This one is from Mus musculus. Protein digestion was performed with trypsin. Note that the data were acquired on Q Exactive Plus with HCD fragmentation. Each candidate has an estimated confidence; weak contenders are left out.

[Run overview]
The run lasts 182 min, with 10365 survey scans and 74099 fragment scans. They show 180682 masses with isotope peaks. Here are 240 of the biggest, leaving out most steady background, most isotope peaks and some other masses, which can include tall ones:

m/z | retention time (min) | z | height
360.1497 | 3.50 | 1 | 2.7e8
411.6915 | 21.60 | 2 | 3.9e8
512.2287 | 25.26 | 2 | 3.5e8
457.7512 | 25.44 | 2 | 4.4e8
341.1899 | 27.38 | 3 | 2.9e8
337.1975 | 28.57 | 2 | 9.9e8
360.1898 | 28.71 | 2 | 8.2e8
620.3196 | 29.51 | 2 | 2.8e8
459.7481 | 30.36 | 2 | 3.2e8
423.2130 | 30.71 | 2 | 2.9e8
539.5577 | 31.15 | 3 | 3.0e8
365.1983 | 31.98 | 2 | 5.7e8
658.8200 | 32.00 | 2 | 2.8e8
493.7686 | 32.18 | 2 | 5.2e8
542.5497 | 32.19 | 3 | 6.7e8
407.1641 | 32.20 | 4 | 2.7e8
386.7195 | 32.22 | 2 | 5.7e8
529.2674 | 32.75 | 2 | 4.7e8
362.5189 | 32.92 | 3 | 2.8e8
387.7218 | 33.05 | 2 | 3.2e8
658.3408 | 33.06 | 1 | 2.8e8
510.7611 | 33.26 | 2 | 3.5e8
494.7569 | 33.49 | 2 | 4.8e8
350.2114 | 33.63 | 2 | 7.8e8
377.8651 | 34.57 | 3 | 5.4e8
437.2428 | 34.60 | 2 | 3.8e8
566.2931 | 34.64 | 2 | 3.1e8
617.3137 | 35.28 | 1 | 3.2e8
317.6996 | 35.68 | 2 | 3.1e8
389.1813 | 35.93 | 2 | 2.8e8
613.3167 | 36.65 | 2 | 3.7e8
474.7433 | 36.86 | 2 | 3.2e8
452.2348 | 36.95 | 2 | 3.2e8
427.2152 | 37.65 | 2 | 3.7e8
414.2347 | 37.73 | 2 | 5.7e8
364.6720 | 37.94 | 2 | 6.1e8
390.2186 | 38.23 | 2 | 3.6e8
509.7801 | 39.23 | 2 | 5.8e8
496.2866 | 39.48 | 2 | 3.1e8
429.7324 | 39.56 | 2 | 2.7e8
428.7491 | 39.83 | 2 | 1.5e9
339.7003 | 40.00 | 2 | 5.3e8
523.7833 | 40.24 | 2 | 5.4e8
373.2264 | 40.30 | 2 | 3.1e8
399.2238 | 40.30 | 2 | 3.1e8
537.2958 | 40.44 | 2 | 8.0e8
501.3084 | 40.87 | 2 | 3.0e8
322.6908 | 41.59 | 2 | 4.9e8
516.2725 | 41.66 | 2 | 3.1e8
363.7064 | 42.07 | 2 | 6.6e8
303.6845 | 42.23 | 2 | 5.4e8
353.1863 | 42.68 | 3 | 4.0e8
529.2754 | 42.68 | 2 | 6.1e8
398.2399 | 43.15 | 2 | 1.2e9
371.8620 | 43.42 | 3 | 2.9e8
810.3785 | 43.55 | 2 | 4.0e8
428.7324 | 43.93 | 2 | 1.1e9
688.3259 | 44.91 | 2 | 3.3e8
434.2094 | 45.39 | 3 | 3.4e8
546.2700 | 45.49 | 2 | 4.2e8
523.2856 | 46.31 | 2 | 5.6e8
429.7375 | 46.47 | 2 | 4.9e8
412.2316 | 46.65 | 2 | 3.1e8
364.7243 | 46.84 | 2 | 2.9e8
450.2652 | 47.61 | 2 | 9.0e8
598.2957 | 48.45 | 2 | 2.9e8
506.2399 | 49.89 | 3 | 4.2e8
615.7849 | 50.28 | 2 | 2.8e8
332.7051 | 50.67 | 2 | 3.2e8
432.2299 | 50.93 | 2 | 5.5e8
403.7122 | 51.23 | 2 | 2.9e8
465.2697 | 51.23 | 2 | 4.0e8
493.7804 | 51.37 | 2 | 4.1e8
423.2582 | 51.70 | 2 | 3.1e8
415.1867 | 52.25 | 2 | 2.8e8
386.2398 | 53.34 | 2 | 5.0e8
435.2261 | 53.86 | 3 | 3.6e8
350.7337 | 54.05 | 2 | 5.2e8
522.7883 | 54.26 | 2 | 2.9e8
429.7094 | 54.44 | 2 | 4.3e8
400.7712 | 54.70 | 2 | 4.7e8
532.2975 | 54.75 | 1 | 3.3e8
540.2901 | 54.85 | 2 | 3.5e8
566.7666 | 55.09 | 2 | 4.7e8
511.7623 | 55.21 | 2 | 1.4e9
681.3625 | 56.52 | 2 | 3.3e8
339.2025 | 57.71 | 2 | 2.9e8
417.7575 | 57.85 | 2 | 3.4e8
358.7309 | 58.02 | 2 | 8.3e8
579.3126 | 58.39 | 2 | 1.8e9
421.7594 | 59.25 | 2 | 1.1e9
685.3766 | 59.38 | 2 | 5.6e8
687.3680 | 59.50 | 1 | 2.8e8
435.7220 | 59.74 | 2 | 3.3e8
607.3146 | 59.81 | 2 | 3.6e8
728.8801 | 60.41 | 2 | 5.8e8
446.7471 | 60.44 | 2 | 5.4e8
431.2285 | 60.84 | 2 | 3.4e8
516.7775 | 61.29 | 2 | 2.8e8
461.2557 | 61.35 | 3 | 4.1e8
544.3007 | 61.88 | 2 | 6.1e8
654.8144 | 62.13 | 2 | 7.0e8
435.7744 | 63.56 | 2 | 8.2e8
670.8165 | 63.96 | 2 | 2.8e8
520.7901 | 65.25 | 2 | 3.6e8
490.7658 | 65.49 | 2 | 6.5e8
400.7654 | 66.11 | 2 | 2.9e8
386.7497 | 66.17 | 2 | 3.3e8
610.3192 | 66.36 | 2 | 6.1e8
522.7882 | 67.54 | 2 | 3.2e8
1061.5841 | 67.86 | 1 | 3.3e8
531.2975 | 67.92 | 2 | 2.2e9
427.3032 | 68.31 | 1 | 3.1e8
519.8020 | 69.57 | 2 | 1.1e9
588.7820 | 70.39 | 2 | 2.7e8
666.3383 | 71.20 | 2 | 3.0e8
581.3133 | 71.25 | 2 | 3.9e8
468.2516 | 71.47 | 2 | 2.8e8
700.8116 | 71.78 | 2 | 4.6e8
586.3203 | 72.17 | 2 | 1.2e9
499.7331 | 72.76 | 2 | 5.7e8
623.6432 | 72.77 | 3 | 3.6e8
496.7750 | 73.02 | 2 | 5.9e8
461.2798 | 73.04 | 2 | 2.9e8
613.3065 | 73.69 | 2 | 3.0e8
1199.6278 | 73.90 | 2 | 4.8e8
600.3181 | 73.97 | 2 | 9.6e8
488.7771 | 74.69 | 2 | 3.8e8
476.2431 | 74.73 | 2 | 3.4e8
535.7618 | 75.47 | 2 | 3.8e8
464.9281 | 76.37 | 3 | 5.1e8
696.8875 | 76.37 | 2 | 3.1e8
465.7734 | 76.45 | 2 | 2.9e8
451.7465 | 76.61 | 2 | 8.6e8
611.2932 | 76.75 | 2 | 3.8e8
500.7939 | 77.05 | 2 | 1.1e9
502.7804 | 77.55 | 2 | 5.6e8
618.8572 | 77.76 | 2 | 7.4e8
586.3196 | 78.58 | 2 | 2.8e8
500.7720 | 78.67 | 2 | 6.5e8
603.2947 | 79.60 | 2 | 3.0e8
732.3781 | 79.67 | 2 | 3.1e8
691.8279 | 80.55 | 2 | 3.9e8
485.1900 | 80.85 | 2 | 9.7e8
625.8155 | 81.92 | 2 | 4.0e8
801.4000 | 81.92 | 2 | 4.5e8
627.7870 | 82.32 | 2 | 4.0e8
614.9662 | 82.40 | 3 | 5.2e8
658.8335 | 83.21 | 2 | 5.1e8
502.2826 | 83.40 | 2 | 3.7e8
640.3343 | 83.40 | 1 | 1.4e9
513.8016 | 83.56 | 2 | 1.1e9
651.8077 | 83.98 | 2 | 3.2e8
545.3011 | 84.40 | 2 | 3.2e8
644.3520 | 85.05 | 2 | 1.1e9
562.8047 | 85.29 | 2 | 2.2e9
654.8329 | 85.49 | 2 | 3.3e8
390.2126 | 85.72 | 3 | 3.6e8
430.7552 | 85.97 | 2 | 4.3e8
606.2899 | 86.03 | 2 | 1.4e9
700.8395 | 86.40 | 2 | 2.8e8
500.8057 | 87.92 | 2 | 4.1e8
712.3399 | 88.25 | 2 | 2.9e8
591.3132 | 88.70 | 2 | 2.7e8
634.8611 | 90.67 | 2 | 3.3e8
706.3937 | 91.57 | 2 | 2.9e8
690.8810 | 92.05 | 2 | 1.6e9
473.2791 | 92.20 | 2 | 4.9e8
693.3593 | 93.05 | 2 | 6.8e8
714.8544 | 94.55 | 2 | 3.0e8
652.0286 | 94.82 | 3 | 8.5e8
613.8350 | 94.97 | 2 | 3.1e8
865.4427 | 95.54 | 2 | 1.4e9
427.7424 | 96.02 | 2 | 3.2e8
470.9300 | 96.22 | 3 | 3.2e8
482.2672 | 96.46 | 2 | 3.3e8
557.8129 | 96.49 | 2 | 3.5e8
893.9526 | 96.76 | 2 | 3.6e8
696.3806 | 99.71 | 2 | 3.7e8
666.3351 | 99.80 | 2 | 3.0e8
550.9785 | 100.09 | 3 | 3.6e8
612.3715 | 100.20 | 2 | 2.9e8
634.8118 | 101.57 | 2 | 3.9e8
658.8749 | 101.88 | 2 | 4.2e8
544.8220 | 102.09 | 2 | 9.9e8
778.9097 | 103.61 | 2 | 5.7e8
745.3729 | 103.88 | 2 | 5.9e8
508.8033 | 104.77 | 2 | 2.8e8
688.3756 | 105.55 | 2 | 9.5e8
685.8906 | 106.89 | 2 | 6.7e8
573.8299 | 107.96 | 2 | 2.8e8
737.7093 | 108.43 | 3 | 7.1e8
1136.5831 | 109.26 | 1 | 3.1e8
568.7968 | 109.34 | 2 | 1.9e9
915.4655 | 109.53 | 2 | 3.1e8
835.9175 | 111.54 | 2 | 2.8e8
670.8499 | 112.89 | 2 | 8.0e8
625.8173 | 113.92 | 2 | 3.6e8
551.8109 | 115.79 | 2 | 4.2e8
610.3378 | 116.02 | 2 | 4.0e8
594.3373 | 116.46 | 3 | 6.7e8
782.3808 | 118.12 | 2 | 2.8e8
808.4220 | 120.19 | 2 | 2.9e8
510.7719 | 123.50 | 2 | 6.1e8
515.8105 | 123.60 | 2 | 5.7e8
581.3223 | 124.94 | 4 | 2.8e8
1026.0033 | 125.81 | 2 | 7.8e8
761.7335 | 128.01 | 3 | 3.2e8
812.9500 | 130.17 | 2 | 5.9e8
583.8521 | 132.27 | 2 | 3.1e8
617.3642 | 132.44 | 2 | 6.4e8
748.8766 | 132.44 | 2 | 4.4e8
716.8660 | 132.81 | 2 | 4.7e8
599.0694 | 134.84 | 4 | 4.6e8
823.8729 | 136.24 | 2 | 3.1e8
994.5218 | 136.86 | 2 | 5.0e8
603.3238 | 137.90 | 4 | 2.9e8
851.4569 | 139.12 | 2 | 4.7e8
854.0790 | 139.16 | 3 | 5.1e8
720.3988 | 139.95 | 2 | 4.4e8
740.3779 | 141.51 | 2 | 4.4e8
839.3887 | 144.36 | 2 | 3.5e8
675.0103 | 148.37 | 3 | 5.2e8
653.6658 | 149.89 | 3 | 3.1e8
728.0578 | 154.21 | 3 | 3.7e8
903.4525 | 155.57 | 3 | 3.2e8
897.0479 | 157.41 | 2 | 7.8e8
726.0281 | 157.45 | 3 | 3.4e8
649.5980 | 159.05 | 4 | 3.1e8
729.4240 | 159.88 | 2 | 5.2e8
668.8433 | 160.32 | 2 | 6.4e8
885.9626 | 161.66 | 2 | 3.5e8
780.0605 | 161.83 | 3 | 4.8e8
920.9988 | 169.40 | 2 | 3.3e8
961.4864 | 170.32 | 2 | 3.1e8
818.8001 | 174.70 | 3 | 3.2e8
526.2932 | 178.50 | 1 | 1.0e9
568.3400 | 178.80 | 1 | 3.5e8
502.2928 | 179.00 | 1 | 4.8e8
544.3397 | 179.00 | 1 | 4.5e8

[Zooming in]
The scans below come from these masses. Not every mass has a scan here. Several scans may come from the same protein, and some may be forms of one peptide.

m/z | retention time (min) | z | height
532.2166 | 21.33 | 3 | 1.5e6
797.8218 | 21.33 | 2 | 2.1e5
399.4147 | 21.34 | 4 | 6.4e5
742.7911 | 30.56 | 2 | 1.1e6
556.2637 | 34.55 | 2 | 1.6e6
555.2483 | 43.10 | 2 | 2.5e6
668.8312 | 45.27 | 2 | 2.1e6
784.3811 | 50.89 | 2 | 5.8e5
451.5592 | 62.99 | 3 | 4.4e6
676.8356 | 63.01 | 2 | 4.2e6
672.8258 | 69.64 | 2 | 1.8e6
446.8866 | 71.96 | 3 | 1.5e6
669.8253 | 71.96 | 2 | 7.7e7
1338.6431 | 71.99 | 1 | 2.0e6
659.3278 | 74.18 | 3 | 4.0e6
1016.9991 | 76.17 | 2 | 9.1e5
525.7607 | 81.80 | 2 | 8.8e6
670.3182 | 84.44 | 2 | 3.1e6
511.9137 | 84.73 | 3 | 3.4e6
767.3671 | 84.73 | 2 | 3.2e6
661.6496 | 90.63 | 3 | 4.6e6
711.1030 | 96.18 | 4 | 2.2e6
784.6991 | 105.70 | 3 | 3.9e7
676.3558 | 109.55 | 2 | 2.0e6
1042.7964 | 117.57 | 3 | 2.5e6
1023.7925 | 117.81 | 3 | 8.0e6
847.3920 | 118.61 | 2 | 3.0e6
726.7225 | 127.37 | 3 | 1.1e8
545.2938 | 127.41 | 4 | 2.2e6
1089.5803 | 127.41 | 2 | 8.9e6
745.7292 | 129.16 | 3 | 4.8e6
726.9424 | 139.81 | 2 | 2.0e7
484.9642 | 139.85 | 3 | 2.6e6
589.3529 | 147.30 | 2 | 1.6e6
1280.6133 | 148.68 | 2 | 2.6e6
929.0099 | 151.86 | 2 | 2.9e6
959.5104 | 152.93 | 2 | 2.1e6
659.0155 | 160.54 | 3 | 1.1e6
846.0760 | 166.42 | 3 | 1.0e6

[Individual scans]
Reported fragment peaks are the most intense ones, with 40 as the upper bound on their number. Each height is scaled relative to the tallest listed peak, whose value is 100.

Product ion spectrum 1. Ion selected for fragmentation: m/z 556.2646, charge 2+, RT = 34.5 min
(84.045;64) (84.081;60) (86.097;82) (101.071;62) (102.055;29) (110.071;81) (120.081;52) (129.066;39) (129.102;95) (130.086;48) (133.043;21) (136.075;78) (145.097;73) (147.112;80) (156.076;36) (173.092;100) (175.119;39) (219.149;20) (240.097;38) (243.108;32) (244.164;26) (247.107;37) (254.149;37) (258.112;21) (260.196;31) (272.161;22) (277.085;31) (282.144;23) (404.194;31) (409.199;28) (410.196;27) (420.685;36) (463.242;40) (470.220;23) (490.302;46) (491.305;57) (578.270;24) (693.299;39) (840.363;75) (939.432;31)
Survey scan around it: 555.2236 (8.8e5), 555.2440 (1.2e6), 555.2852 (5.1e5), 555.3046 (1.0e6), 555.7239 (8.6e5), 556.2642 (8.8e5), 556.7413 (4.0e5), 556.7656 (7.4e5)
Peptide call: TAVFDDC(+57.02)RK
Confidence: high
Peak labels: 173.09 b2, 129.10 y1-H2O, 147.11 y1, 840.36 y6, 145.10 a2, 84.08 Imm-K-NH3, 120.08 Imm-F, 130.09 y1-NH3, 463.24 y3, 693.30 y5, 254.15 b3-H2O, 420.69 y6²⁺, 939.43 y7, 244.16 a3, 578.27 y4, 470.22 y7²⁺, 272.16 b3, 133.04 Imm-C(cam)

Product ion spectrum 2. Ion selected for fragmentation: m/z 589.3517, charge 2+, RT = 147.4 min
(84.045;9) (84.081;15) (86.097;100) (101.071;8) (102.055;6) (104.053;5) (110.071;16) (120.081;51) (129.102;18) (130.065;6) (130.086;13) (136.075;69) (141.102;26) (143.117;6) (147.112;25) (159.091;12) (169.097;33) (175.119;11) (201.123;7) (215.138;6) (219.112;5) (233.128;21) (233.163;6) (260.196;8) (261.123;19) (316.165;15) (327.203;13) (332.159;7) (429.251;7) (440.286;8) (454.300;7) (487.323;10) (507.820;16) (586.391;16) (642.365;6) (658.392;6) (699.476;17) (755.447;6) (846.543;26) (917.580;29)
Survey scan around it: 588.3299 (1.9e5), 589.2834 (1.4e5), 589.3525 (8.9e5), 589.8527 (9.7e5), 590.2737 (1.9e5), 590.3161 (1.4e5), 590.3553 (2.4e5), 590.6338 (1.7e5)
Peptide call: YPAFIVNLIK
Confidence: high
Peak labels: 86.10 Imm-L/I, 136.08 Imm-Y, 120.08 Imm-F, 169.10 int PA, 917.58 y8, 846.54 y7, 141.10 int PA-CO, 147.11 y1, 233.13 a2, 261.12 b2, 129.10 y1-H2O, 699.48 y6, 507.82 y9²⁺, 586.39 y5, 316.17 int PAF, 84.08 Imm-K-NH3, 130.09 y1-NH3, 327.20 int IVN, 487.32 y4, 260.20 y2, 440.29 int IVNL, 332.16 b3, 429.25 int PAFI, 219.11 int AF

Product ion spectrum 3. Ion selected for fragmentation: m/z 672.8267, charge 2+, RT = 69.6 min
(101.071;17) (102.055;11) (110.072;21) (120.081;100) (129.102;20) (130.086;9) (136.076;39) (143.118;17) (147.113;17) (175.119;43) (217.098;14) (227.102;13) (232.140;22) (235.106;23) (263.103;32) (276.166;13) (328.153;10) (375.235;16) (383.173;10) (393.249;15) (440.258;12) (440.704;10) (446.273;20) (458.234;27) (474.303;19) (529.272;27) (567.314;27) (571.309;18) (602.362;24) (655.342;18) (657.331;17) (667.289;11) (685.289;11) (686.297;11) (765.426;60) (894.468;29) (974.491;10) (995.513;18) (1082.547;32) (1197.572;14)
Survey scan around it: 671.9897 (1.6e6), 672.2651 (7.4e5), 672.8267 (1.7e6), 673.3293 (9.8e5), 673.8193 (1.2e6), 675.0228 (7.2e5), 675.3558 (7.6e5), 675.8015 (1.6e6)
Peptide call: FN(+0.98)STEYQVVTR
Confidence: high
Peak labels: 120.08 Imm-F, 765.43 y6, 175.12 y1, 136.08 Imm-Y, 1082.55 y9, 263.10 b2, 894.47 y7, 602.36 y5, 235.11 a2, 474.30 y4, 995.51 y8, 101.07 Imm-Q, 375.24 y3, 1197.57 y10, 276.17 y2, 102.06 Imm-E

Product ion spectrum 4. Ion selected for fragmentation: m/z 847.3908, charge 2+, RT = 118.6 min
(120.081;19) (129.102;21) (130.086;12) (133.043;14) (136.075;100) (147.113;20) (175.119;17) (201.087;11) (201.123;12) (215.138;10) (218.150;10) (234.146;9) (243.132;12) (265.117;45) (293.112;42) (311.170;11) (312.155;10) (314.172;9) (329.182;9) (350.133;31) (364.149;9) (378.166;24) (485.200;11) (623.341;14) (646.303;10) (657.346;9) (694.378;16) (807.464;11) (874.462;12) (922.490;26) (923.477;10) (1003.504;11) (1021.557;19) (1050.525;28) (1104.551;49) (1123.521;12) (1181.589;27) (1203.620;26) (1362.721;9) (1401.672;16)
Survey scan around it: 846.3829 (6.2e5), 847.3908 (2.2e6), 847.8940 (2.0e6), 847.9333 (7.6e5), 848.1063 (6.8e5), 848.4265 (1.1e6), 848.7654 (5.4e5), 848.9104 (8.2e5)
Peptide call: YEGYC(+57.02)VDLAYEIAK
Confidence: high
Peak labels: 136.08 Imm-Y, 265.12 a2, 293.11 b2, 350.13 b3, 1181.59 y10, 922.49 y8, 129.10 y1-H2O, 147.11 y1, 1021.56 y9, 694.38 y6, 1401.67 y12, 623.34 y5, 133.04 Imm-C(cam), 201.12 y2-NH3, 130.09 y1-NH3, 243.13 int EI, 807.46 y7, 218.15 y2, 215.14 int EI-CO, 314.17 int EIA, 364.15 int AYE

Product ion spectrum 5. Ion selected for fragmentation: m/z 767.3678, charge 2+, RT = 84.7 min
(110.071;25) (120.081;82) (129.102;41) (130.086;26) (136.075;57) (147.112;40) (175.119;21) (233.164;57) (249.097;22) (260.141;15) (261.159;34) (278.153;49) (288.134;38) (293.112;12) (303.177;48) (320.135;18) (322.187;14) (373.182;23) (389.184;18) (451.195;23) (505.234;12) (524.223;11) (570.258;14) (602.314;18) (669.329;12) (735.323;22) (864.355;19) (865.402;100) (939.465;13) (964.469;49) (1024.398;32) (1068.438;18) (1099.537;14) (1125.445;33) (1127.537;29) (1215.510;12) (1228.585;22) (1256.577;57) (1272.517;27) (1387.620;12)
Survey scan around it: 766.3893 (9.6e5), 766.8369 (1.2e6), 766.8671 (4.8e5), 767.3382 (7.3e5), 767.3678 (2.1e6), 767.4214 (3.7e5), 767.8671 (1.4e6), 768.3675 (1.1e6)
Peptide call: RTN(+0.98)YTIDVYEMK
Confidence: high
Peak labels: 865.40 b7, 136.08 Imm-Y, 1256.58 b10, 964.47 b8, 278.15 y2, 129.10 y1-H2O, 147.11 y1, 1127.54 b9, 130.09 y1-NH3, 373.18 b3, 1228.59 a10, 389.18 y3-H2O, 260.14 y2-H2O, 1099.54 a9, 570.26 y4, 1387.62 b11, 669.33 y5, 293.11 int YE

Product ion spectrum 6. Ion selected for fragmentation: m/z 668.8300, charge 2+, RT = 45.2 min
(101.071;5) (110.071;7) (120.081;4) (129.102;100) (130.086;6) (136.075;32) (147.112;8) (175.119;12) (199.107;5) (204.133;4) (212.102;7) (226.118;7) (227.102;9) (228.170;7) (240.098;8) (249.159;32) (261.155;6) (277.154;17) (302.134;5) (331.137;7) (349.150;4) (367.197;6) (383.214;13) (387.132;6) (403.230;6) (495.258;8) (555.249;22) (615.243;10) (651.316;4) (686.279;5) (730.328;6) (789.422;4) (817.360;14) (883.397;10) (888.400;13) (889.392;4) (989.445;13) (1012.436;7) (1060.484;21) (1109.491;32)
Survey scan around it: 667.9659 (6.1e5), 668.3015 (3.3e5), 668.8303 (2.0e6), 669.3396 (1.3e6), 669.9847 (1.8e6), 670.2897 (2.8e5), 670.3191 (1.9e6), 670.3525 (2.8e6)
Peptide call: VKPEC(+57.02)LDAYNK
Confidence: high
Peak labels: 129.10 y1-H2O, 1109.49 y9, 136.08 Imm-Y, 555.25 y9²⁺, 883.40 y7, 615.24 int PEC(+57.02)LD, 495.26 y4, 147.11 y1, 1012.44 y8, 228.17 b2, 387.13 int PEC(+57.02), 261.16 y2, 130.09 y1-NH3, 686.28 int PEC(+57.02)LDA, 349.15 int AYN

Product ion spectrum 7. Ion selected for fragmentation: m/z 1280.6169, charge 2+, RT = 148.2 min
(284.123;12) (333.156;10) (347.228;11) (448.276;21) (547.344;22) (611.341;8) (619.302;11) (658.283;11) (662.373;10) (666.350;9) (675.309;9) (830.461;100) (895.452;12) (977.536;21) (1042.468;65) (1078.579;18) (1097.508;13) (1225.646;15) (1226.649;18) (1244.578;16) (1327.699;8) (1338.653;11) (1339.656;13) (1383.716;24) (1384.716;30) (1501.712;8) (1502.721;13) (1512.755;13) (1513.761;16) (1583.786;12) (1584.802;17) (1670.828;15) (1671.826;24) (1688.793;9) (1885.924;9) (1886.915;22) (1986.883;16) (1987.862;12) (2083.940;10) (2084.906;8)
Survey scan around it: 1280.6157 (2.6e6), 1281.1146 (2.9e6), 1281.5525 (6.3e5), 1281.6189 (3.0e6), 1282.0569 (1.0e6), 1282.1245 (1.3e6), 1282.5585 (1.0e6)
Peptide call: TLVGTWNTWYGEQDQAVHLWR
Confidence: low
Peak labels: 1502.72 y12+i, 1339.66 y11+i, 1338.65 y11, 611.34 y4, 1501.71 y12

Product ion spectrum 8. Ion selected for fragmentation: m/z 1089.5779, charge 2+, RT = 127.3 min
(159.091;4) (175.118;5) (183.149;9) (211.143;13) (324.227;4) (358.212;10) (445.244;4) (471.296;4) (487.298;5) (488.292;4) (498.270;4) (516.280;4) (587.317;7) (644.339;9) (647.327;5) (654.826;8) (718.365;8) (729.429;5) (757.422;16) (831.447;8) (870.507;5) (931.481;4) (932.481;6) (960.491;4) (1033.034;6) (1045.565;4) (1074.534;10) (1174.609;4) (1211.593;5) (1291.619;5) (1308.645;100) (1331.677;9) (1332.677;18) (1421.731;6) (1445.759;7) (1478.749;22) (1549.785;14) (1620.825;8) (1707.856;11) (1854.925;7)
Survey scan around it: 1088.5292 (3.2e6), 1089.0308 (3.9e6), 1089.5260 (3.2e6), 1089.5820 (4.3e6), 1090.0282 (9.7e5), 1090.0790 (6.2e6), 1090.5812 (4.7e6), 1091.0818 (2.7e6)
Peptide call: IPIFSAAGLPHNEIAAQIC(+57.02)R
Confidence: high
Peak labels: 1308.65 y11, 1478.75 y13, 757.42 b8, 1549.79 y14, 211.14 b2, 1707.86 y16, 358.21 int PIF, 1074.53 y9, 183.15 a2, 654.83 y11²⁺, 718.37 y6, 1620.83 y15, 831.45 y7, 587.32 int PIFSAA, 1854.93 y17, 1421.73 y12, 1033.03 y19²⁺, 870.51 b9, 1211.59 y10, 1291.62 y11-NH3, 729.43 a8, 647.33 y5, 175.12 y1, 516.28 int PIFSA, 960.49 y8, 324.23 b3, 445.24 int PIFS, 471.30 b4

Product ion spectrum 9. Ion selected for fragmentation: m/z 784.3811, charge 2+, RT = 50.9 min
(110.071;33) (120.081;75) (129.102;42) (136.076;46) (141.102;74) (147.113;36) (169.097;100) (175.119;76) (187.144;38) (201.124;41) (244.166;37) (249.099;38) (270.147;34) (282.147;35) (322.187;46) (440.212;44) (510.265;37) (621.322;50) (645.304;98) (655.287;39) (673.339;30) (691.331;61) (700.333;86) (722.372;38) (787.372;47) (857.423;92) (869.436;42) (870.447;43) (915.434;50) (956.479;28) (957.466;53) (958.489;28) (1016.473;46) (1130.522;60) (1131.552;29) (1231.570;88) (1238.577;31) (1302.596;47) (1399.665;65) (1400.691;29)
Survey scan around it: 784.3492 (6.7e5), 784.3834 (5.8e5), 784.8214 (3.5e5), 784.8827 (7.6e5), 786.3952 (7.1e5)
Peptide call: PAPATNTQNYATYR
Confidence: high
Peak labels: 169.10 b2, 1231.57 y10, 700.33 y12²⁺, 175.12 y1, 141.10 a2, 1399.67 y12, 691.33 y12-H2O²⁺, 1130.52 y9, 915.43 y7, 787.37 y6, 1302.60 y11, 1016.47 y8, 136.08 Imm-Y, 510.27 y4, 270.15 int PAT, 673.34 y5

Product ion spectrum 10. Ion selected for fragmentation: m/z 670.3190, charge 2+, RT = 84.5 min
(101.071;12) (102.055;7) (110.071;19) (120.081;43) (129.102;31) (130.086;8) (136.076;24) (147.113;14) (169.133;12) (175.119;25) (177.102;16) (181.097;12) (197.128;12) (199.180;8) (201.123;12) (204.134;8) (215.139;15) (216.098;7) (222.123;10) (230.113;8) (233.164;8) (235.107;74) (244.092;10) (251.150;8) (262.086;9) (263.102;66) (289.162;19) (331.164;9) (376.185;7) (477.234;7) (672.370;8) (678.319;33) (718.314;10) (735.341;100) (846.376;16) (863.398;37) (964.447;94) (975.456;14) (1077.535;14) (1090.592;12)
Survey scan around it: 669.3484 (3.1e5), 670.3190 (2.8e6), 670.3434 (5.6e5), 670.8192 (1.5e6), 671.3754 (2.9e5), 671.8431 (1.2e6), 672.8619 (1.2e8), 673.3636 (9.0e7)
Peptide call: N(+0.98)FITQGPYENR
Confidence: high
Peak labels: 735.34 y6, 964.45 y8, 235.11 a2, 263.10 b2, 120.08 Imm-F, 863.40 y7, 678.32 y5, 175.12 y1, 136.08 Imm-Y, 289.16 y2, 846.38 y7-NH3, 215.14 int IT, 1077.54 y9, 197.13 int IT-H2O, 101.07 Imm-Q, 244.09 int EN, 718.31 y6-NH3, 230.11 int TQ, 477.23 b4, 376.19 b3, 216.10 int EN-CO, 102.06 Imm-E

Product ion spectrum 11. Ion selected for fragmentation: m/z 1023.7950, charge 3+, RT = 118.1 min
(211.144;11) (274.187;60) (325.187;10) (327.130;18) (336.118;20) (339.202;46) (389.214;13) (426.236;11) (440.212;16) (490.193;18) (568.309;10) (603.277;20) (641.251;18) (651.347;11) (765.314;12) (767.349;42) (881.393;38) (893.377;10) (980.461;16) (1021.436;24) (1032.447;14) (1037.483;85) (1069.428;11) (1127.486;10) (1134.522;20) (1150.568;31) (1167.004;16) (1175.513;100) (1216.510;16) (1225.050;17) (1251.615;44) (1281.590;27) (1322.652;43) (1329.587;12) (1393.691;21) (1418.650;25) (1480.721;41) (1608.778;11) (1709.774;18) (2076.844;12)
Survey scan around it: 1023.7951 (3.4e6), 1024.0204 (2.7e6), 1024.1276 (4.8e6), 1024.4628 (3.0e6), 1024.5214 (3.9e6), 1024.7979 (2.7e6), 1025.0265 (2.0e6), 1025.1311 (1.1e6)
Peptide call: YDGATIVPGDQGADYQHFIQQC(+57.02)TDDVR
Confidence: fairly high
Peak labels: 1175.51 y20²⁺, 274.19 y2, 1281.59 y10, 1418.65 y11, 1021.44 y8, 1134.52 y9, 336.12 b3, 603.28 b6-H2O, 490.19 b5-H2O, 1709.77 y13, 1225.05 y21²⁺, 1167.00 y20-NH3²⁺, 1032.45 y17-NH3²⁺, 389.21 y3, 765.31 y6, 893.38 y7
Apparently also in the isolation window: DIPLQSAATLGVNPC(+57.02)TAYR, 2+, precursor 1024.02. Ions: 767.35 y6, 881.39 y7, 980.46 y8, 1037.48 y9, 1150.57 y10, 1251.62 y11, 1322.65 y12, 1393.69 y13, 1480.72 y14, 1608.78 y15

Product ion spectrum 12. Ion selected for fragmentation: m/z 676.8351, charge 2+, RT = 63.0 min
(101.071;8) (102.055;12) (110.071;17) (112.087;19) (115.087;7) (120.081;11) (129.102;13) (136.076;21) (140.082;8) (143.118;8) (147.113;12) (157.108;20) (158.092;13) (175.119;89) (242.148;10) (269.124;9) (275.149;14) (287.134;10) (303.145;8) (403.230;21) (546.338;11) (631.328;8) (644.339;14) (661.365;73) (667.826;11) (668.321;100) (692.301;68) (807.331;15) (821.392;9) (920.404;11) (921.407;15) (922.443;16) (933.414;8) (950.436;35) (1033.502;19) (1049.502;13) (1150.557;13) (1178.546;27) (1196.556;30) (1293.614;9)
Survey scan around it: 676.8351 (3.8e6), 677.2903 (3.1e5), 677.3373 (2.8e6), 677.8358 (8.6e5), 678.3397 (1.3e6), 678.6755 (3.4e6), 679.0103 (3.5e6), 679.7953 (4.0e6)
Peptide call: RYLIDC(+57.02)EVER
Confidence: high
Peak labels: 668.32 parent-NH3²⁺, 175.12 y1, 661.37 b5, 692.30 y5, 950.44 b7, 1196.56 y9, 1178.55 b9, 136.08 Imm-Y, 403.23 y3, 157.11 y1-H2O, 112.09 Imm-R-NH3, 1033.50 y8, 922.44 a7, 807.33 y6, 644.34 b5-NH3, 1150.56 a9, 1049.50 b8, 158.09 y1-NH3, 102.06 Imm-E, 546.34 b4, 667.83 parent-H2O²⁺, 920.40 y7, 287.13 y2-NH3, 821.39 b6, 933.41 b7-NH3, 303.15 b2-NH3

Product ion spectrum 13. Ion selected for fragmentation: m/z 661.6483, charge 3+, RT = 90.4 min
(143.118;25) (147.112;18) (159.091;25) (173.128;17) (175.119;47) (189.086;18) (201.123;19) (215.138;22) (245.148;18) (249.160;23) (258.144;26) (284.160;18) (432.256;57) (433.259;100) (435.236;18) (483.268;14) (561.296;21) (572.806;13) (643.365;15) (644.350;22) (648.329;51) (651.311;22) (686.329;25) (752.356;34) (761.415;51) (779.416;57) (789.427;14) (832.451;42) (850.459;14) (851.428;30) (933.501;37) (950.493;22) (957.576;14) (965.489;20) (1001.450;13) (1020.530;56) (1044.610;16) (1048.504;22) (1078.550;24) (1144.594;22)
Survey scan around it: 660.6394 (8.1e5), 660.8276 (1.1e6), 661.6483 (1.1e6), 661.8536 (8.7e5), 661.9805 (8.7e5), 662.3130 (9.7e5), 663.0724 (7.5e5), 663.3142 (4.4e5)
Peptide call: DHFFQQETVVTSEPYR
Confidence: fairly high
Peak labels: 175.12 y1, 752.36 y6, 851.43 y7, 950.49 y8, 651.31 y5, 435.24 y3

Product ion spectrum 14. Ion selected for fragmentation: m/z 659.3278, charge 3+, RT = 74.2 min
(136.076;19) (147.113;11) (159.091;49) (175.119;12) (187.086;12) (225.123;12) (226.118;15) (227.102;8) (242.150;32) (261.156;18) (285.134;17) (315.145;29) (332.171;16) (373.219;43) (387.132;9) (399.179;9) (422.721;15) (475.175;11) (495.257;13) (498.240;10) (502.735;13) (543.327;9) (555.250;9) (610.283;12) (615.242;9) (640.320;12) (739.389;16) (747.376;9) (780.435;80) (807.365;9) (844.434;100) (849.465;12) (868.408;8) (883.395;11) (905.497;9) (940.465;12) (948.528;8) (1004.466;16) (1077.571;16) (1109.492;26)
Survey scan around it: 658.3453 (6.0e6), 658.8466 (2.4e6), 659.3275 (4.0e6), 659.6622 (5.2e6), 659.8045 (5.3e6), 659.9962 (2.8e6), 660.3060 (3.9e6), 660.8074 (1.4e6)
Relative to scan 6, this peptide measures about 639.32 Da heavier. The peaks in common include scan 6's y1, y2, y4, y7, y9 and y9²⁺.
Peptide call: LQFHNVKPEC(+57.02)LDAYNK
Confidence: high
Peak labels: 242.15 b2, 1109.49 y9, 136.08 Imm-Y, 261.16 y2, 739.39 b6, 495.26 y4, 225.12 b2-NH3, 610.28 y5, 849.47 b7-H2O, 640.32 b5, 883.40 y7, 147.11 y1, 555.25 y9²⁺, 615.24 int PEC(+57.02)LD, 399.18 int FHN, 387.13 int PEC(+57.02)

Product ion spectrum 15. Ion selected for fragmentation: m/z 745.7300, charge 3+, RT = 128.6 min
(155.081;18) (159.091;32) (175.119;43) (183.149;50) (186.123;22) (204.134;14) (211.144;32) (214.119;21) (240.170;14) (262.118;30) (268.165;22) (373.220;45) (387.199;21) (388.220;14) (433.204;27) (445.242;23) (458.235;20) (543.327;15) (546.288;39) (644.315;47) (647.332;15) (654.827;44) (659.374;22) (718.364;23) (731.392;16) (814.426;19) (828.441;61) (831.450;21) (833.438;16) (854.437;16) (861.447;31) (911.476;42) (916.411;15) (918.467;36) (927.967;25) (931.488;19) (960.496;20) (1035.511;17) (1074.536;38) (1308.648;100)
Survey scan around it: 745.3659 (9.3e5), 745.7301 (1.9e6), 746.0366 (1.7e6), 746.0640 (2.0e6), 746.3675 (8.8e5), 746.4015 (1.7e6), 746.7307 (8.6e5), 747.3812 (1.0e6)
Relative to scan 8, this peptide measures about 57.03 Da heavier. Recurring here: that scan's y1, y5, y6, y7, y8, y9, y11 and y11²⁺. Shifted by that mass: that scan's b2 to 268.17.
Peptide call: (+57.02)-IPIFSAAGLPHNEIAAQIC(+57.02)R
Confidence: medium
Peak labels: 1308.65 y11, 654.83 y11²⁺, 175.12 y1, 1074.54 y9, 927.97 y17²⁺, 718.36 y6, 445.24 int PIFS, 268.17 b2, 831.45 y7, 960.50 y8, 814.43 y7-NH3, 854.44 y16²⁺, 647.33 y5, 240.17 a2

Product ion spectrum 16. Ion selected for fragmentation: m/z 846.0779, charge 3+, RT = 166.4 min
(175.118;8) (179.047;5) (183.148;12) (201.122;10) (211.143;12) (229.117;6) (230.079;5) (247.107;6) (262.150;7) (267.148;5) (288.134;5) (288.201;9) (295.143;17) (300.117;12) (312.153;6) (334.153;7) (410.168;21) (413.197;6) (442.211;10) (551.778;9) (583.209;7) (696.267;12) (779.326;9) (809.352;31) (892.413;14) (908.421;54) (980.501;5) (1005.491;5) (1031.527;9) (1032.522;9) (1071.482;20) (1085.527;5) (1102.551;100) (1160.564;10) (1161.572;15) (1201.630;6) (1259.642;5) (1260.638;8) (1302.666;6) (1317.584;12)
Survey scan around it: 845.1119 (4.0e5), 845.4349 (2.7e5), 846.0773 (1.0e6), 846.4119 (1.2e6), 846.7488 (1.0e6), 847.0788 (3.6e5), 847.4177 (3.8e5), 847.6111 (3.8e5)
Peptide call: H(+57.02)GWEELVYYTVPLIQEMESR
Confidence: very low
Alternative assignments: (+57.02)-HGWEELVYYTVPLIQEMESR (very low)
The peaks do not settle the modification site.
Peak labels, assuming the first: 1102.55 y9, 908.42 b7, 809.35 b6, 1071.48 b8, 892.41 y7, 1317.58 b10-H2O, 211.14 int PL, 696.27 b5, 183.15 int PL-CO, 201.12 int TV, 779.33 y6, 551.78 y9²⁺, 175.12 y1, 262.15 y2, 1302.67 y11, 1005.49 y8, 1085.53 y9-NH3

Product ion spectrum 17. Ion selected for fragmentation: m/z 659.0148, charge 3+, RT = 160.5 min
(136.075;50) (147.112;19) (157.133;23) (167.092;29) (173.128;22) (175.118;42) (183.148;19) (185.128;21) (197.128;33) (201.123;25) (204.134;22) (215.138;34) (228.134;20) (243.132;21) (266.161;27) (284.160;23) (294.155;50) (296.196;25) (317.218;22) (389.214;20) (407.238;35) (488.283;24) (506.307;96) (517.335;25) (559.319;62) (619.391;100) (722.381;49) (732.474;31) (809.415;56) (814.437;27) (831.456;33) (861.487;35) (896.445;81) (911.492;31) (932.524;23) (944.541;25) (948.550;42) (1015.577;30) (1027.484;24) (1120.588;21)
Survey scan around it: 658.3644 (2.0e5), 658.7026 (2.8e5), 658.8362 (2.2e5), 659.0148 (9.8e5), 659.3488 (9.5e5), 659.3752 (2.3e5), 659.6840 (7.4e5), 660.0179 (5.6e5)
Peptide call: (+57.02)-HVLVILTDMSSYAEALR
Confidence: low
Alternative assignments: H(+57.02)VLVILTDMSSYAEALR (very low)
The peaks do not settle the modification site.
Peak labels, assuming the first: 619.39 b5, 506.31 b4, 896.45 y8, 559.32 y5, 809.42 y7, 136.08 Imm-Y, 294.16 b2, 722.38 y6, 175.12 y1, 948.55 b8, 407.24 b3, 215.14 int LT, 197.13 int LT-H2O, 732.47 b6, 167.09 a1, 266.16 a2, 1027.48 y9, 488.28 y4, 157.13 int AL-CO, 185.13 int AL

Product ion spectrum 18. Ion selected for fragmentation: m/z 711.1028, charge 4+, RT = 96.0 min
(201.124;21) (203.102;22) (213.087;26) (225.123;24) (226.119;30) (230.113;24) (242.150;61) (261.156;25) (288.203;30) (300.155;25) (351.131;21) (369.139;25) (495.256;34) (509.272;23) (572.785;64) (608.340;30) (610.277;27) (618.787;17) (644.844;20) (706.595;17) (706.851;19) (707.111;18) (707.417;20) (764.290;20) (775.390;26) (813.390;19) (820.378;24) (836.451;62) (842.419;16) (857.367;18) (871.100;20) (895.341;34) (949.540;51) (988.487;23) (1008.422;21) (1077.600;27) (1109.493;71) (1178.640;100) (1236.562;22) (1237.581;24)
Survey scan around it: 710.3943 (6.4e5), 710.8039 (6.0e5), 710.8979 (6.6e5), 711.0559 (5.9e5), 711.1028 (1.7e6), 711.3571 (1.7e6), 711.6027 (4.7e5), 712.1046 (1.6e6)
Peptide call: ETSSLYK(+57.02)LQFHNVKPEC(+57.02)LDAYNK
Confidence: very low
Alternative assignments: ETSSLYKLQFH(+57.02)NVKPEC(+57.02)LDAYNK (very low)
The peaks do not settle the modification site.
Peak labels, assuming the first: 1109.49 y9, 495.26 y4, 610.28 y5, 213.09 b2-H2O, 775.39 y18³⁺, 300.16 int LDA, 261.16 y2, 1237.58 y10, 988.49 y16²⁺, 203.10 a2, 871.10 y21³⁺, 706.85 parent-NH3⁴⁺, 706.60 parent-H2O⁴⁺

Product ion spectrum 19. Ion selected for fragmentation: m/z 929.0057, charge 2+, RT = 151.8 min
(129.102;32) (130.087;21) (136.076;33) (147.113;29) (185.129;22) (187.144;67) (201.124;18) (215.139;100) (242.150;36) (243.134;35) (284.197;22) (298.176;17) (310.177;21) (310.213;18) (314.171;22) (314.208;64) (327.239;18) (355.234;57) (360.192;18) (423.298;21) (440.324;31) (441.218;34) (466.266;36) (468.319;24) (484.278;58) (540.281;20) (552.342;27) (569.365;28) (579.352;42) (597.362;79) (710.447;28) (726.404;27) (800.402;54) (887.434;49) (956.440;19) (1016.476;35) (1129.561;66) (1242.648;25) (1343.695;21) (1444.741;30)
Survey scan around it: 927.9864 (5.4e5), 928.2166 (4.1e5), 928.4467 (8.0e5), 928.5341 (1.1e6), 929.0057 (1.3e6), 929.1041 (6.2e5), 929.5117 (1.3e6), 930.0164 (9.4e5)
Peptide call: TIVVTTILESPYVMYK
Confidence: high
Peak labels: 215.14 b2, 597.36 b6-H2O, 187.14 a2, 1129.56 y9, 314.21 b3, 800.40 y6, 887.43 y7, 243.13 int LE, 1016.48 y8, 441.22 y3, 136.08 Imm-Y, 129.10 y1-H2O, 1444.74 y12, 147.11 y1, 710.45 b7-H2O, 1242.65 y10, 1343.70 y11, 130.09 y1-NH3, 310.18 y2, 540.28 y4, 360.19 int PYV, 201.12 int VT

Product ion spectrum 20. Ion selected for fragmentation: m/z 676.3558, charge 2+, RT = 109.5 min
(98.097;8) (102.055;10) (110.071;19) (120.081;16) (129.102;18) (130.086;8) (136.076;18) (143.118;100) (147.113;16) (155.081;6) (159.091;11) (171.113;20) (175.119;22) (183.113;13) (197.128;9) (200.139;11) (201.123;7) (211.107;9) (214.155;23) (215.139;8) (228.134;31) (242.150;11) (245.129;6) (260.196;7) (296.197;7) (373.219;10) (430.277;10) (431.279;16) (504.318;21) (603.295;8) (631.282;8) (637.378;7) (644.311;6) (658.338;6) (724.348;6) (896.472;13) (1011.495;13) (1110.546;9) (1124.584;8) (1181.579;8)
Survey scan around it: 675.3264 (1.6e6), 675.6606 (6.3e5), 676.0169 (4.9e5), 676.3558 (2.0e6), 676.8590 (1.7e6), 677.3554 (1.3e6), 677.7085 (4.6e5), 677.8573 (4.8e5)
Peptide call: LNLDGSN(+0.98)YTLLK
Confidence: medium
Peak labels: 228.13 b2, 136.08 Imm-Y, 129.10 y1-H2O, 147.11 y1, 1011.50 y9, 896.47 y8, 200.14 a2, 211.11 b2-NH3, 1124.58 y10, 130.09 y1-NH3, 260.20 y2

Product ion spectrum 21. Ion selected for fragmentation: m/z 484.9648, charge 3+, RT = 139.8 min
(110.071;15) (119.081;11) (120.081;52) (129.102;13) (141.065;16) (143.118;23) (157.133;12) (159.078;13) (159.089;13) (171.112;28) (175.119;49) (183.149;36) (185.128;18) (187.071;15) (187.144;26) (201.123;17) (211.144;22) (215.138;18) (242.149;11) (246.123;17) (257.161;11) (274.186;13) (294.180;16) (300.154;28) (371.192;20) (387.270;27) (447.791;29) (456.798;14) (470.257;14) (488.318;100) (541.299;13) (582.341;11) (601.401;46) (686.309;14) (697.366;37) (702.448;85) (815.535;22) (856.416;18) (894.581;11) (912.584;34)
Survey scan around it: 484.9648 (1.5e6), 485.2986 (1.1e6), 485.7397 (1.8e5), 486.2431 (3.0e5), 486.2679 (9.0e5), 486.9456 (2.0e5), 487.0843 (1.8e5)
Peptide call: ADIAVAPLTITLVR
Confidence: high
Peak labels: 488.32 y4, 702.45 y6, 175.12 y1, 601.40 y5, 183.15 int PL-CO, 912.58 y8, 447.79 y8-H2O²⁺, 300.15 b3, 171.11 int AV, 387.27 y3, 187.14 int LT-CO, 143.12 int AV-CO, 211.14 int PL, 815.54 y7, 371.19 b4, 215.14 int LT, 185.13 int IA, 187.07 b2, 470.26 b5, 456.80 y8²⁺, 274.19 y2, 159.08 a2, 541.30 b6, 157.13 int IA-CO, 257.16 y2-NH3, 242.15 int AVA, 894.58 y8-H2O

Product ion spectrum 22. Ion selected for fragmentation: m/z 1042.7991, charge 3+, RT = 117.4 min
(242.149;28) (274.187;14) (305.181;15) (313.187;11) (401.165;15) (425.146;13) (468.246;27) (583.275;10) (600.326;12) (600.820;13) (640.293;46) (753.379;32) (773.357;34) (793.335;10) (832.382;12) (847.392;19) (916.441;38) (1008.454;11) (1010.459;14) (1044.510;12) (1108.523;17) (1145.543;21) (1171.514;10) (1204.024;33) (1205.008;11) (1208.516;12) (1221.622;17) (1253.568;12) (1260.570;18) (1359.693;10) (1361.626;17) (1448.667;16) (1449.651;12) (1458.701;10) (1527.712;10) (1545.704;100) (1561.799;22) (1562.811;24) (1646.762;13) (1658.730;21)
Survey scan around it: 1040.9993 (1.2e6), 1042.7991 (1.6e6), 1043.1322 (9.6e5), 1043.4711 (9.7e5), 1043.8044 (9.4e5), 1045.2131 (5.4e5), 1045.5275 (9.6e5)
Peptide call: YDGATIVPGDQGADYQH(+57.02)FIQQC(+57.02)TDDVR
Confidence: very low
Alternative assignments: QYQYKEENHDLQSEC(+57.02)ERQHFSNTR (very low)
More than one sequence is compatible with the scan.
Peak labels, assuming the first: 1204.02 y20²⁺, 1108.52 b20-H2O²⁺, 274.19 y2, 1253.57 y21²⁺

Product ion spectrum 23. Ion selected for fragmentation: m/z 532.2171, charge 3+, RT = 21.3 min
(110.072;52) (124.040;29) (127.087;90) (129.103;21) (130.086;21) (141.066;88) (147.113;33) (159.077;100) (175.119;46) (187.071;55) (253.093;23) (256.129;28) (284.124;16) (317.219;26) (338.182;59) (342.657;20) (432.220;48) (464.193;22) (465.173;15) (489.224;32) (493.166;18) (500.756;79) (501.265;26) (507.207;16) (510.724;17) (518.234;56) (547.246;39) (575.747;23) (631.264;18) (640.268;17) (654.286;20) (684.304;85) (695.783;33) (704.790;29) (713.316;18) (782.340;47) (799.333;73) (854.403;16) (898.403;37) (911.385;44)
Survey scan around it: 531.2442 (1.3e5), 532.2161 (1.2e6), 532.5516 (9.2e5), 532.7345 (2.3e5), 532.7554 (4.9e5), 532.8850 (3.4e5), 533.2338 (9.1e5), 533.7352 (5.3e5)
Peptide call: GEEEDHVDHDQER
Confidence: high
Peak labels: 159.08 a2, 684.30 y5, 799.33 y6, 518.23 y8²⁺, 187.07 b2, 110.07 Imm-H, 432.22 y3, 175.12 y1, 547.25 y4, 898.40 y7, 695.78 y11-H2O²⁺, 489.22 int HVDH, 704.79 y11²⁺, 575.75 y9²⁺, 253.09 int DH, 342.66 y5²⁺, 631.26 y10-H2O²⁺, 640.27 y10²⁺

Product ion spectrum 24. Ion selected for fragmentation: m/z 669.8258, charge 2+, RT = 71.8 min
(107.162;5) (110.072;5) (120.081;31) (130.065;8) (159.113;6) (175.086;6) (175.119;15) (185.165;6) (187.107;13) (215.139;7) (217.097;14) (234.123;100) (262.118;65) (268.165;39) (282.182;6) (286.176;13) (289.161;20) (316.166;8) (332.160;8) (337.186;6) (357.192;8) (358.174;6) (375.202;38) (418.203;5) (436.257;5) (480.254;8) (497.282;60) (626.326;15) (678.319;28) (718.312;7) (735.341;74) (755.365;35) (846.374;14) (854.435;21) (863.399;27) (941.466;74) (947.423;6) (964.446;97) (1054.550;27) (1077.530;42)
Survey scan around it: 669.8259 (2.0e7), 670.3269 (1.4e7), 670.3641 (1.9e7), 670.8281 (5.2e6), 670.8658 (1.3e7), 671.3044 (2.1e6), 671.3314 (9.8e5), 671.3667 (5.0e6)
Compared with scan 10, the neutral mass is about 0.99 Da lighter. Recurring here: that scan's y1, y2, y5, y6, y7, y8 and y9. Shifted by that mass: that scan's b2 to 262.12, b3 to 375.20.
Peptide call: NFITQGPYENR
Confidence: high
Peak labels: 234.12 a2, 964.45 y8, 735.34 y6, 262.12 b2, 1077.53 y9, 375.20 b3, 120.08 Imm-F, 678.32 y5, 863.40 y7, 289.16 y2, 175.12 y1, 846.37 y7-NH3, 357.19 b3-H2O, 215.14 int IT, 718.31 y6-NH3, 358.17 b3-NH3, 947.42 y8-NH3, 418.20 y3
Apparently also in the isolation window: VSVISVEEPPQR, 2+, precursor 670.36. Ions: 187.11 b2, 286.18 b3, 497.28 y4, 626.33 y5, 755.37 y6, 854.44 y7, 941.47 y8, 1054.55 y9

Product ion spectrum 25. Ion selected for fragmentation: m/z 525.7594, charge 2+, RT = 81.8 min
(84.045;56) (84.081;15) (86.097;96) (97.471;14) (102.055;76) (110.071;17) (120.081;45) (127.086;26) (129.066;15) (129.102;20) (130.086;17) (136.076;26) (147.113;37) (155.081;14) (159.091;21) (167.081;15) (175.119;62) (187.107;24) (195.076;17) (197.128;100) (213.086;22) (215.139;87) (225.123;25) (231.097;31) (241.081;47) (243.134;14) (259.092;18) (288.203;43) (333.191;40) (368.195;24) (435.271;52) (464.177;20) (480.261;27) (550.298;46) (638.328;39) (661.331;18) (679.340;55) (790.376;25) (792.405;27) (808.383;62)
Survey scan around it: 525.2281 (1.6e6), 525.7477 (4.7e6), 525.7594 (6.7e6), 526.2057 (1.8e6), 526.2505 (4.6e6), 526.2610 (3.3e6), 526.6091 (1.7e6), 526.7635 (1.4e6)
Peptide call: ELEEDFIR
Confidence: high
Peak labels: 86.10 Imm-L/I, 215.14 a2, 102.06 a1, 175.12 y1, 808.38 y6, 84.05 Imm-E-H2O, 679.34 y5, 435.27 y3, 241.08 int EE-H2O, 550.30 y4, 120.08 Imm-F, 288.20 y2, 231.10 int EE-CO, 225.12 b2-H2O, 790.38 y6-H2O, 259.09 int EE, 661.33 y5-H2O, 243.13 b2

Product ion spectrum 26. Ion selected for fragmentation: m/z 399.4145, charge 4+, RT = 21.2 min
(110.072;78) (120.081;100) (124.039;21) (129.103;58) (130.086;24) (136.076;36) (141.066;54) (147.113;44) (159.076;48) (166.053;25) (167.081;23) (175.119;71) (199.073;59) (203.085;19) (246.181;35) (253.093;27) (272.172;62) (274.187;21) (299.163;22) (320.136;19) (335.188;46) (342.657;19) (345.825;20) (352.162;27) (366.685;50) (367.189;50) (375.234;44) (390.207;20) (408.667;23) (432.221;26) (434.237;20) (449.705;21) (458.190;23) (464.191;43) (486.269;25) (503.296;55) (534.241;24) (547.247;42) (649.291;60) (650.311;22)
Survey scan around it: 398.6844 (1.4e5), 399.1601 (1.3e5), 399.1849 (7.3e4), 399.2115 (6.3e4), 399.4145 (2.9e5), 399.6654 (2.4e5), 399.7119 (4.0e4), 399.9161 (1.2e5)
The same neutral mass as scan 23, in a different charge state and at about the same time. The peaks in common include scan 23's y1, y3, y4 and y5²⁺.
Peptide call: GEEEDHVDHDQER
Confidence: high
Peak labels: 110.07 Imm-H, 175.12 y1, 159.08 a2, 547.25 y4, 352.16 int DHV, 432.22 y3, 449.71 y7²⁺, 345.83 y8³⁺, 342.66 y5²⁺

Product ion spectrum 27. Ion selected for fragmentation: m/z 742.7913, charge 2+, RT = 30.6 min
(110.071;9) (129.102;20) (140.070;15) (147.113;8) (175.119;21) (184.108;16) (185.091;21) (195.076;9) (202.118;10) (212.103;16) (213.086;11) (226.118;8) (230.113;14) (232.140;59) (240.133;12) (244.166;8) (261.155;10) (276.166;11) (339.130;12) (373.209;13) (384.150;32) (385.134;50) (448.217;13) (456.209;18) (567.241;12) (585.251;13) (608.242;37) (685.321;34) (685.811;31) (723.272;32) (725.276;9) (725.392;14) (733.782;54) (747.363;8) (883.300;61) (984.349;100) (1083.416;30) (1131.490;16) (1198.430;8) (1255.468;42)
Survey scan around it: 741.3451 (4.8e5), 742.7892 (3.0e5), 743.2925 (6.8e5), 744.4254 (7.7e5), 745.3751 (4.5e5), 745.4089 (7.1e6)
Peptide call: QTGDVTC(+57.02)N(+0.98)C(+57.02)TDGR
Confidence: high
Peak labels: 984.35 y8, 883.30 y7, 232.14 y2, 733.78 parent-H2O²⁺, 385.13 b4-NH3, 1255.47 y11, 608.24 y5, 384.15 b4-H2O, 723.27 y6, 1083.42 y9, 175.12 y1, 212.10 b2-H2O, 230.11 b2, 585.25 b6-NH3, 448.22 y4, 213.09 b2-NH3, 202.12 a2

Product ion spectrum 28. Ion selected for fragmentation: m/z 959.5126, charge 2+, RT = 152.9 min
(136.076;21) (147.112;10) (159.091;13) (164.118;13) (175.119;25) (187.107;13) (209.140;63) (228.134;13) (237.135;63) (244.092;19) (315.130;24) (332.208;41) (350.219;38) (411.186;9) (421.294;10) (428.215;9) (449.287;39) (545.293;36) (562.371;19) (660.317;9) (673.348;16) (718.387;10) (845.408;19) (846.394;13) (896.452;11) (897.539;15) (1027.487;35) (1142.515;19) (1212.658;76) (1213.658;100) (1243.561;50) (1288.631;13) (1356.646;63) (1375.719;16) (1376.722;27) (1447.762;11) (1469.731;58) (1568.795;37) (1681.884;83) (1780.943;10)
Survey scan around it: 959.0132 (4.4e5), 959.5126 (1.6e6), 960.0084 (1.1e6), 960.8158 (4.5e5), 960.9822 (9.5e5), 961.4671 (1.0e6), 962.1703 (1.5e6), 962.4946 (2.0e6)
Peptide call: HVLVILTDMSSYAEALR
Confidence: high
Peak labels: 1681.88 y15, 237.14 b2, 209.14 a2, 1356.65 y12, 1469.73 y13, 1243.56 y11, 332.21 b3-H2O, 449.29 b4, 350.22 b3, 1568.80 y14, 1027.49 y9, 175.12 y1, 136.08 Imm-Y, 562.37 b5, 1142.52 y10, 896.45 y8, 1780.94 y16, 421.29 a4

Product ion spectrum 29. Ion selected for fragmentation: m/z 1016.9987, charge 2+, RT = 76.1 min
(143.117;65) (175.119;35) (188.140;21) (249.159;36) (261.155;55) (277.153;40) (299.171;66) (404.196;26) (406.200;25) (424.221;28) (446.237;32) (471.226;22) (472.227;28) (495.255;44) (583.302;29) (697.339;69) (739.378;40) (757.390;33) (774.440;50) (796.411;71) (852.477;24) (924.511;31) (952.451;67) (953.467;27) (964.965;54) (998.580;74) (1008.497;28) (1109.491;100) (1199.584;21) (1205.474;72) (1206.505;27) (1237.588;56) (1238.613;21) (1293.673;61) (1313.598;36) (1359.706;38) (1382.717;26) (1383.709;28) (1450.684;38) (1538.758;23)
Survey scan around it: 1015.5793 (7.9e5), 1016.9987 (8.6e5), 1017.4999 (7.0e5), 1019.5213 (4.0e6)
Compared with scan 14, the neutral mass is about 57.02 Da heavier. The peaks in common include that scan's y2, y4 and y9. Moved by the same mass: scan 14's b2 to 299.17, b5 to 697.34, b6 to 796.41.
Peptide call: (+57.02)-LQFHNVKPEC(+57.02)LDAYNK
Confidence: medium
Peak labels: 1109.49 y9, 796.41 b6, 697.34 b5, 299.17 b2, 143.12 a1, 1237.59 y10, 261.16 y2, 495.26 y4, 1450.68 y12, 446.24 b3, 924.51 b7, 583.30 b4, 424.22 y3, 1008.50 parent-NH3²⁺, 1538.76 b12

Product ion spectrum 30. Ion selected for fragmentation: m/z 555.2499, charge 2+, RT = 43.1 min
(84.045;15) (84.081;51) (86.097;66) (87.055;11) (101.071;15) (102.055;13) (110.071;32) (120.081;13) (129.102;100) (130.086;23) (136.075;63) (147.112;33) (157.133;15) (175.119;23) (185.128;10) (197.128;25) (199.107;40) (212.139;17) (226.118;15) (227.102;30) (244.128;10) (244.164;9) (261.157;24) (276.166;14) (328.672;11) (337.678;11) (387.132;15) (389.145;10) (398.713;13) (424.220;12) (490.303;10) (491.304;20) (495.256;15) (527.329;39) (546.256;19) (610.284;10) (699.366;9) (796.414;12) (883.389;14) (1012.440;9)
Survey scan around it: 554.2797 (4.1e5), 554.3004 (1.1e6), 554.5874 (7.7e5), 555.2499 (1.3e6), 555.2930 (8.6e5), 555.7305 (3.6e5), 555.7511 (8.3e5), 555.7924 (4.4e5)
Compared with scan 6, this peptide measures about 227.16 Da lighter. Recurring here: that scan's y1, y2, y4, y7 and y8.
Peptide call: PEC(+57.02)LDAYNK
Confidence: high
Peak labels: 129.10 y1-H2O, 86.10 Imm-L/I, 136.08 Imm-Y, 84.08 Imm-K-NH3, 199.11 a2, 147.11 y1, 227.10 b2, 261.16 y2, 130.09 y1-NH3, 84.05 Imm-E-H2O, 495.26 y4, 387.13 b3, 883.39 y7, 102.06 Imm-E, 424.22 y3, 87.06 Imm-N, 244.13 y2-NH3, 389.15 int C(+57.02)LD, 610.28 y5, 1012.44 y8

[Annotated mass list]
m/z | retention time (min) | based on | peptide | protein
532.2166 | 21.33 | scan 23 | GEEEDHVDHDQER | Ap3d1
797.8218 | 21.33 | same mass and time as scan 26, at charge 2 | GEEEDHVDHDQER | Ap3d1
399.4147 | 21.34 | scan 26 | GEEEDHVDHDQER | Ap3d1
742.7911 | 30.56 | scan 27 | QTGDVTC(+57.02)N(+0.98)C(+57.02)TDGR | Lrp1
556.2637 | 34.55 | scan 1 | TAVFDDC(+57.02)RK | Stxbp3
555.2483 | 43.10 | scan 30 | PEC(+57.02)LDAYNK | Nipsnap2
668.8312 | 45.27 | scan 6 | VKPEC(+57.02)LDAYNK | Nipsnap2
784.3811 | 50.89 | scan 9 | PAPATNTQNYATYR | Gria3
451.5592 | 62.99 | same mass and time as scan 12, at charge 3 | RYLIDC(+57.02)EVER | Gria3
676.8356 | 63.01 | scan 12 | RYLIDC(+57.02)EVER | Gria3
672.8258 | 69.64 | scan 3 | FN(+0.98)STEYQVVTR | Lrp1
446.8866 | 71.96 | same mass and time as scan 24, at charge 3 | NFITQGPYENR | Atp6v1b2 (or a close relative)
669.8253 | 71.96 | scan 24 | NFITQGPYENR | Atp6v1b2 (or a close relative)
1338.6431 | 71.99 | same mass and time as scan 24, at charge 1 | NFITQGPYENR | Atp6v1b2 (or a close relative)
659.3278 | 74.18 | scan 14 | LQFHNVKPEC(+57.02)LDAYNK | Nipsnap2
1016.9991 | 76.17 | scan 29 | (+57.02)-LQFHNVKPEC(+57.02)LDAYNK (uncertain) | Nipsnap2, if the peptide is right
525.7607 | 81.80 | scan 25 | ELEEDFIR | Cotl1
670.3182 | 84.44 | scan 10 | N(+0.98)FITQGPYENR | Atp6v1b2 (or a close relative)
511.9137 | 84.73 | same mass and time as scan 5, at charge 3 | RTN(+0.98)YTIDVYEMK | Gria3
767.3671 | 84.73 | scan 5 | RTN(+0.98)YTIDVYEMK | Gria3
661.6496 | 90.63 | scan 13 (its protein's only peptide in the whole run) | DHFFQQETVVTSEPYR | Spred1 (rests on one peptide)
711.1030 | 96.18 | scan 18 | ETSSLYK(+57.02)LQFHNVKPEC(+57.02)LDAYNK (only a guess) | Nipsnap2, if the peptide is right
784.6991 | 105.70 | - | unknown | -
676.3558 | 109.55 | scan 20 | LNLDGSN(+0.98)YTLLK (uncertain) | Lrp1, if the peptide is right
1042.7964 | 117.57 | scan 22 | YDGATIVPGDQGADYQH(+57.02)FIQQC(+57.02)TDDVR (only a guess) | Cotl1, if the peptide is right
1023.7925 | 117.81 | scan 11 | YDGATIVPGDQGADYQHFIQQC(+57.02)TDDVR | Cotl1
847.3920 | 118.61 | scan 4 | YEGYC(+57.02)VDLAYEIAK | Gria3
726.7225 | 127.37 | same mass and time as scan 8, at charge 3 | IPIFSAAGLPHNEIAAQIC(+57.02)R | Atp6v1b2 (or a close relative)
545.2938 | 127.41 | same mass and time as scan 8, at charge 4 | IPIFSAAGLPHNEIAAQIC(+57.02)R | Atp6v1b2 (or a close relative)
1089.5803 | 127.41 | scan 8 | IPIFSAAGLPHNEIAAQIC(+57.02)R | Atp6v1b2 (or a close relative)
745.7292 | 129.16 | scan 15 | (+57.02)-IPIFSAAGLPHNEIAAQIC(+57.02)R (uncertain) | Atp6v1b2 (or a close relative), if the peptide is right
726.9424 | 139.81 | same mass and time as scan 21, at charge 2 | ADIAVAPLTITLVR | Gria3
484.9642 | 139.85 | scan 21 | ADIAVAPLTITLVR | Gria3
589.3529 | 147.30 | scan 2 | YPAFIVNLIK | Mrpl20
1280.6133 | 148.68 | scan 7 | TLVGTWNTWYGEQDQAVHLWR (uncertain) | Nipsnap2, if the peptide is right
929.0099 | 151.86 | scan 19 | TIVVTTILESPYVMYK | Gria3
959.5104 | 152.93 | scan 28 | HVLVILTDMSSYAEALR | Atp6v1b2 (or a close relative)
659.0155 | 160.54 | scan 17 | (+57.02)-HVLVILTDMSSYAEALR (only a guess) | Atp6v1b2 (or a close relative), if the peptide is right
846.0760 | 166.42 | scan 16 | H(+57.02)GWEELVYYTVPLIQEMESR (only a guess) | Nipsnap2, if the peptide is right

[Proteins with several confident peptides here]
- Scans 3 and 27: 2 peptides of Prolow-density lipoprotein receptor-related protein 1 (Lrp1, Q91ZX7). These scans cover residues 446-456 and 4358-4370 of its 4545 residues. Scan 20 may belong here too.
- Scans 4, 5, 9, 12, 19 and 21: 6 peptides of Glutamate receptor 3 (Gria3, Q9Z2W9). These scans cover residues 210-219, 372-383, 418-433, 445-458, 496-509 and 862-875 of its 888 residues.
- Scans 6, 14 and 30: 3 peptides of Protein NipSnap homolog 2 (Nipsnap2, O55126). These scans cover residues 71-86 of its 281 residues. Scans 7, 16, 18 and 29 may belong here too.
- Scans 8, 10, 24 and 28: 3 peptides of V-type proton ATPase subunit B, brain isoform (Atp6v1b2, P62814). These scans cover residues 189-208, 292-308 and 461-471 of its 511 residues. Each could also come from a close relative. Scans 15 and 17 may belong here too.
- Scans 11 and 25: 2 peptides of Coactosin-like protein (Cotl1, Q9CQI6). These scans cover residues 31-57 and 119-126 of its 142 residues. Scan 22 may belong here too.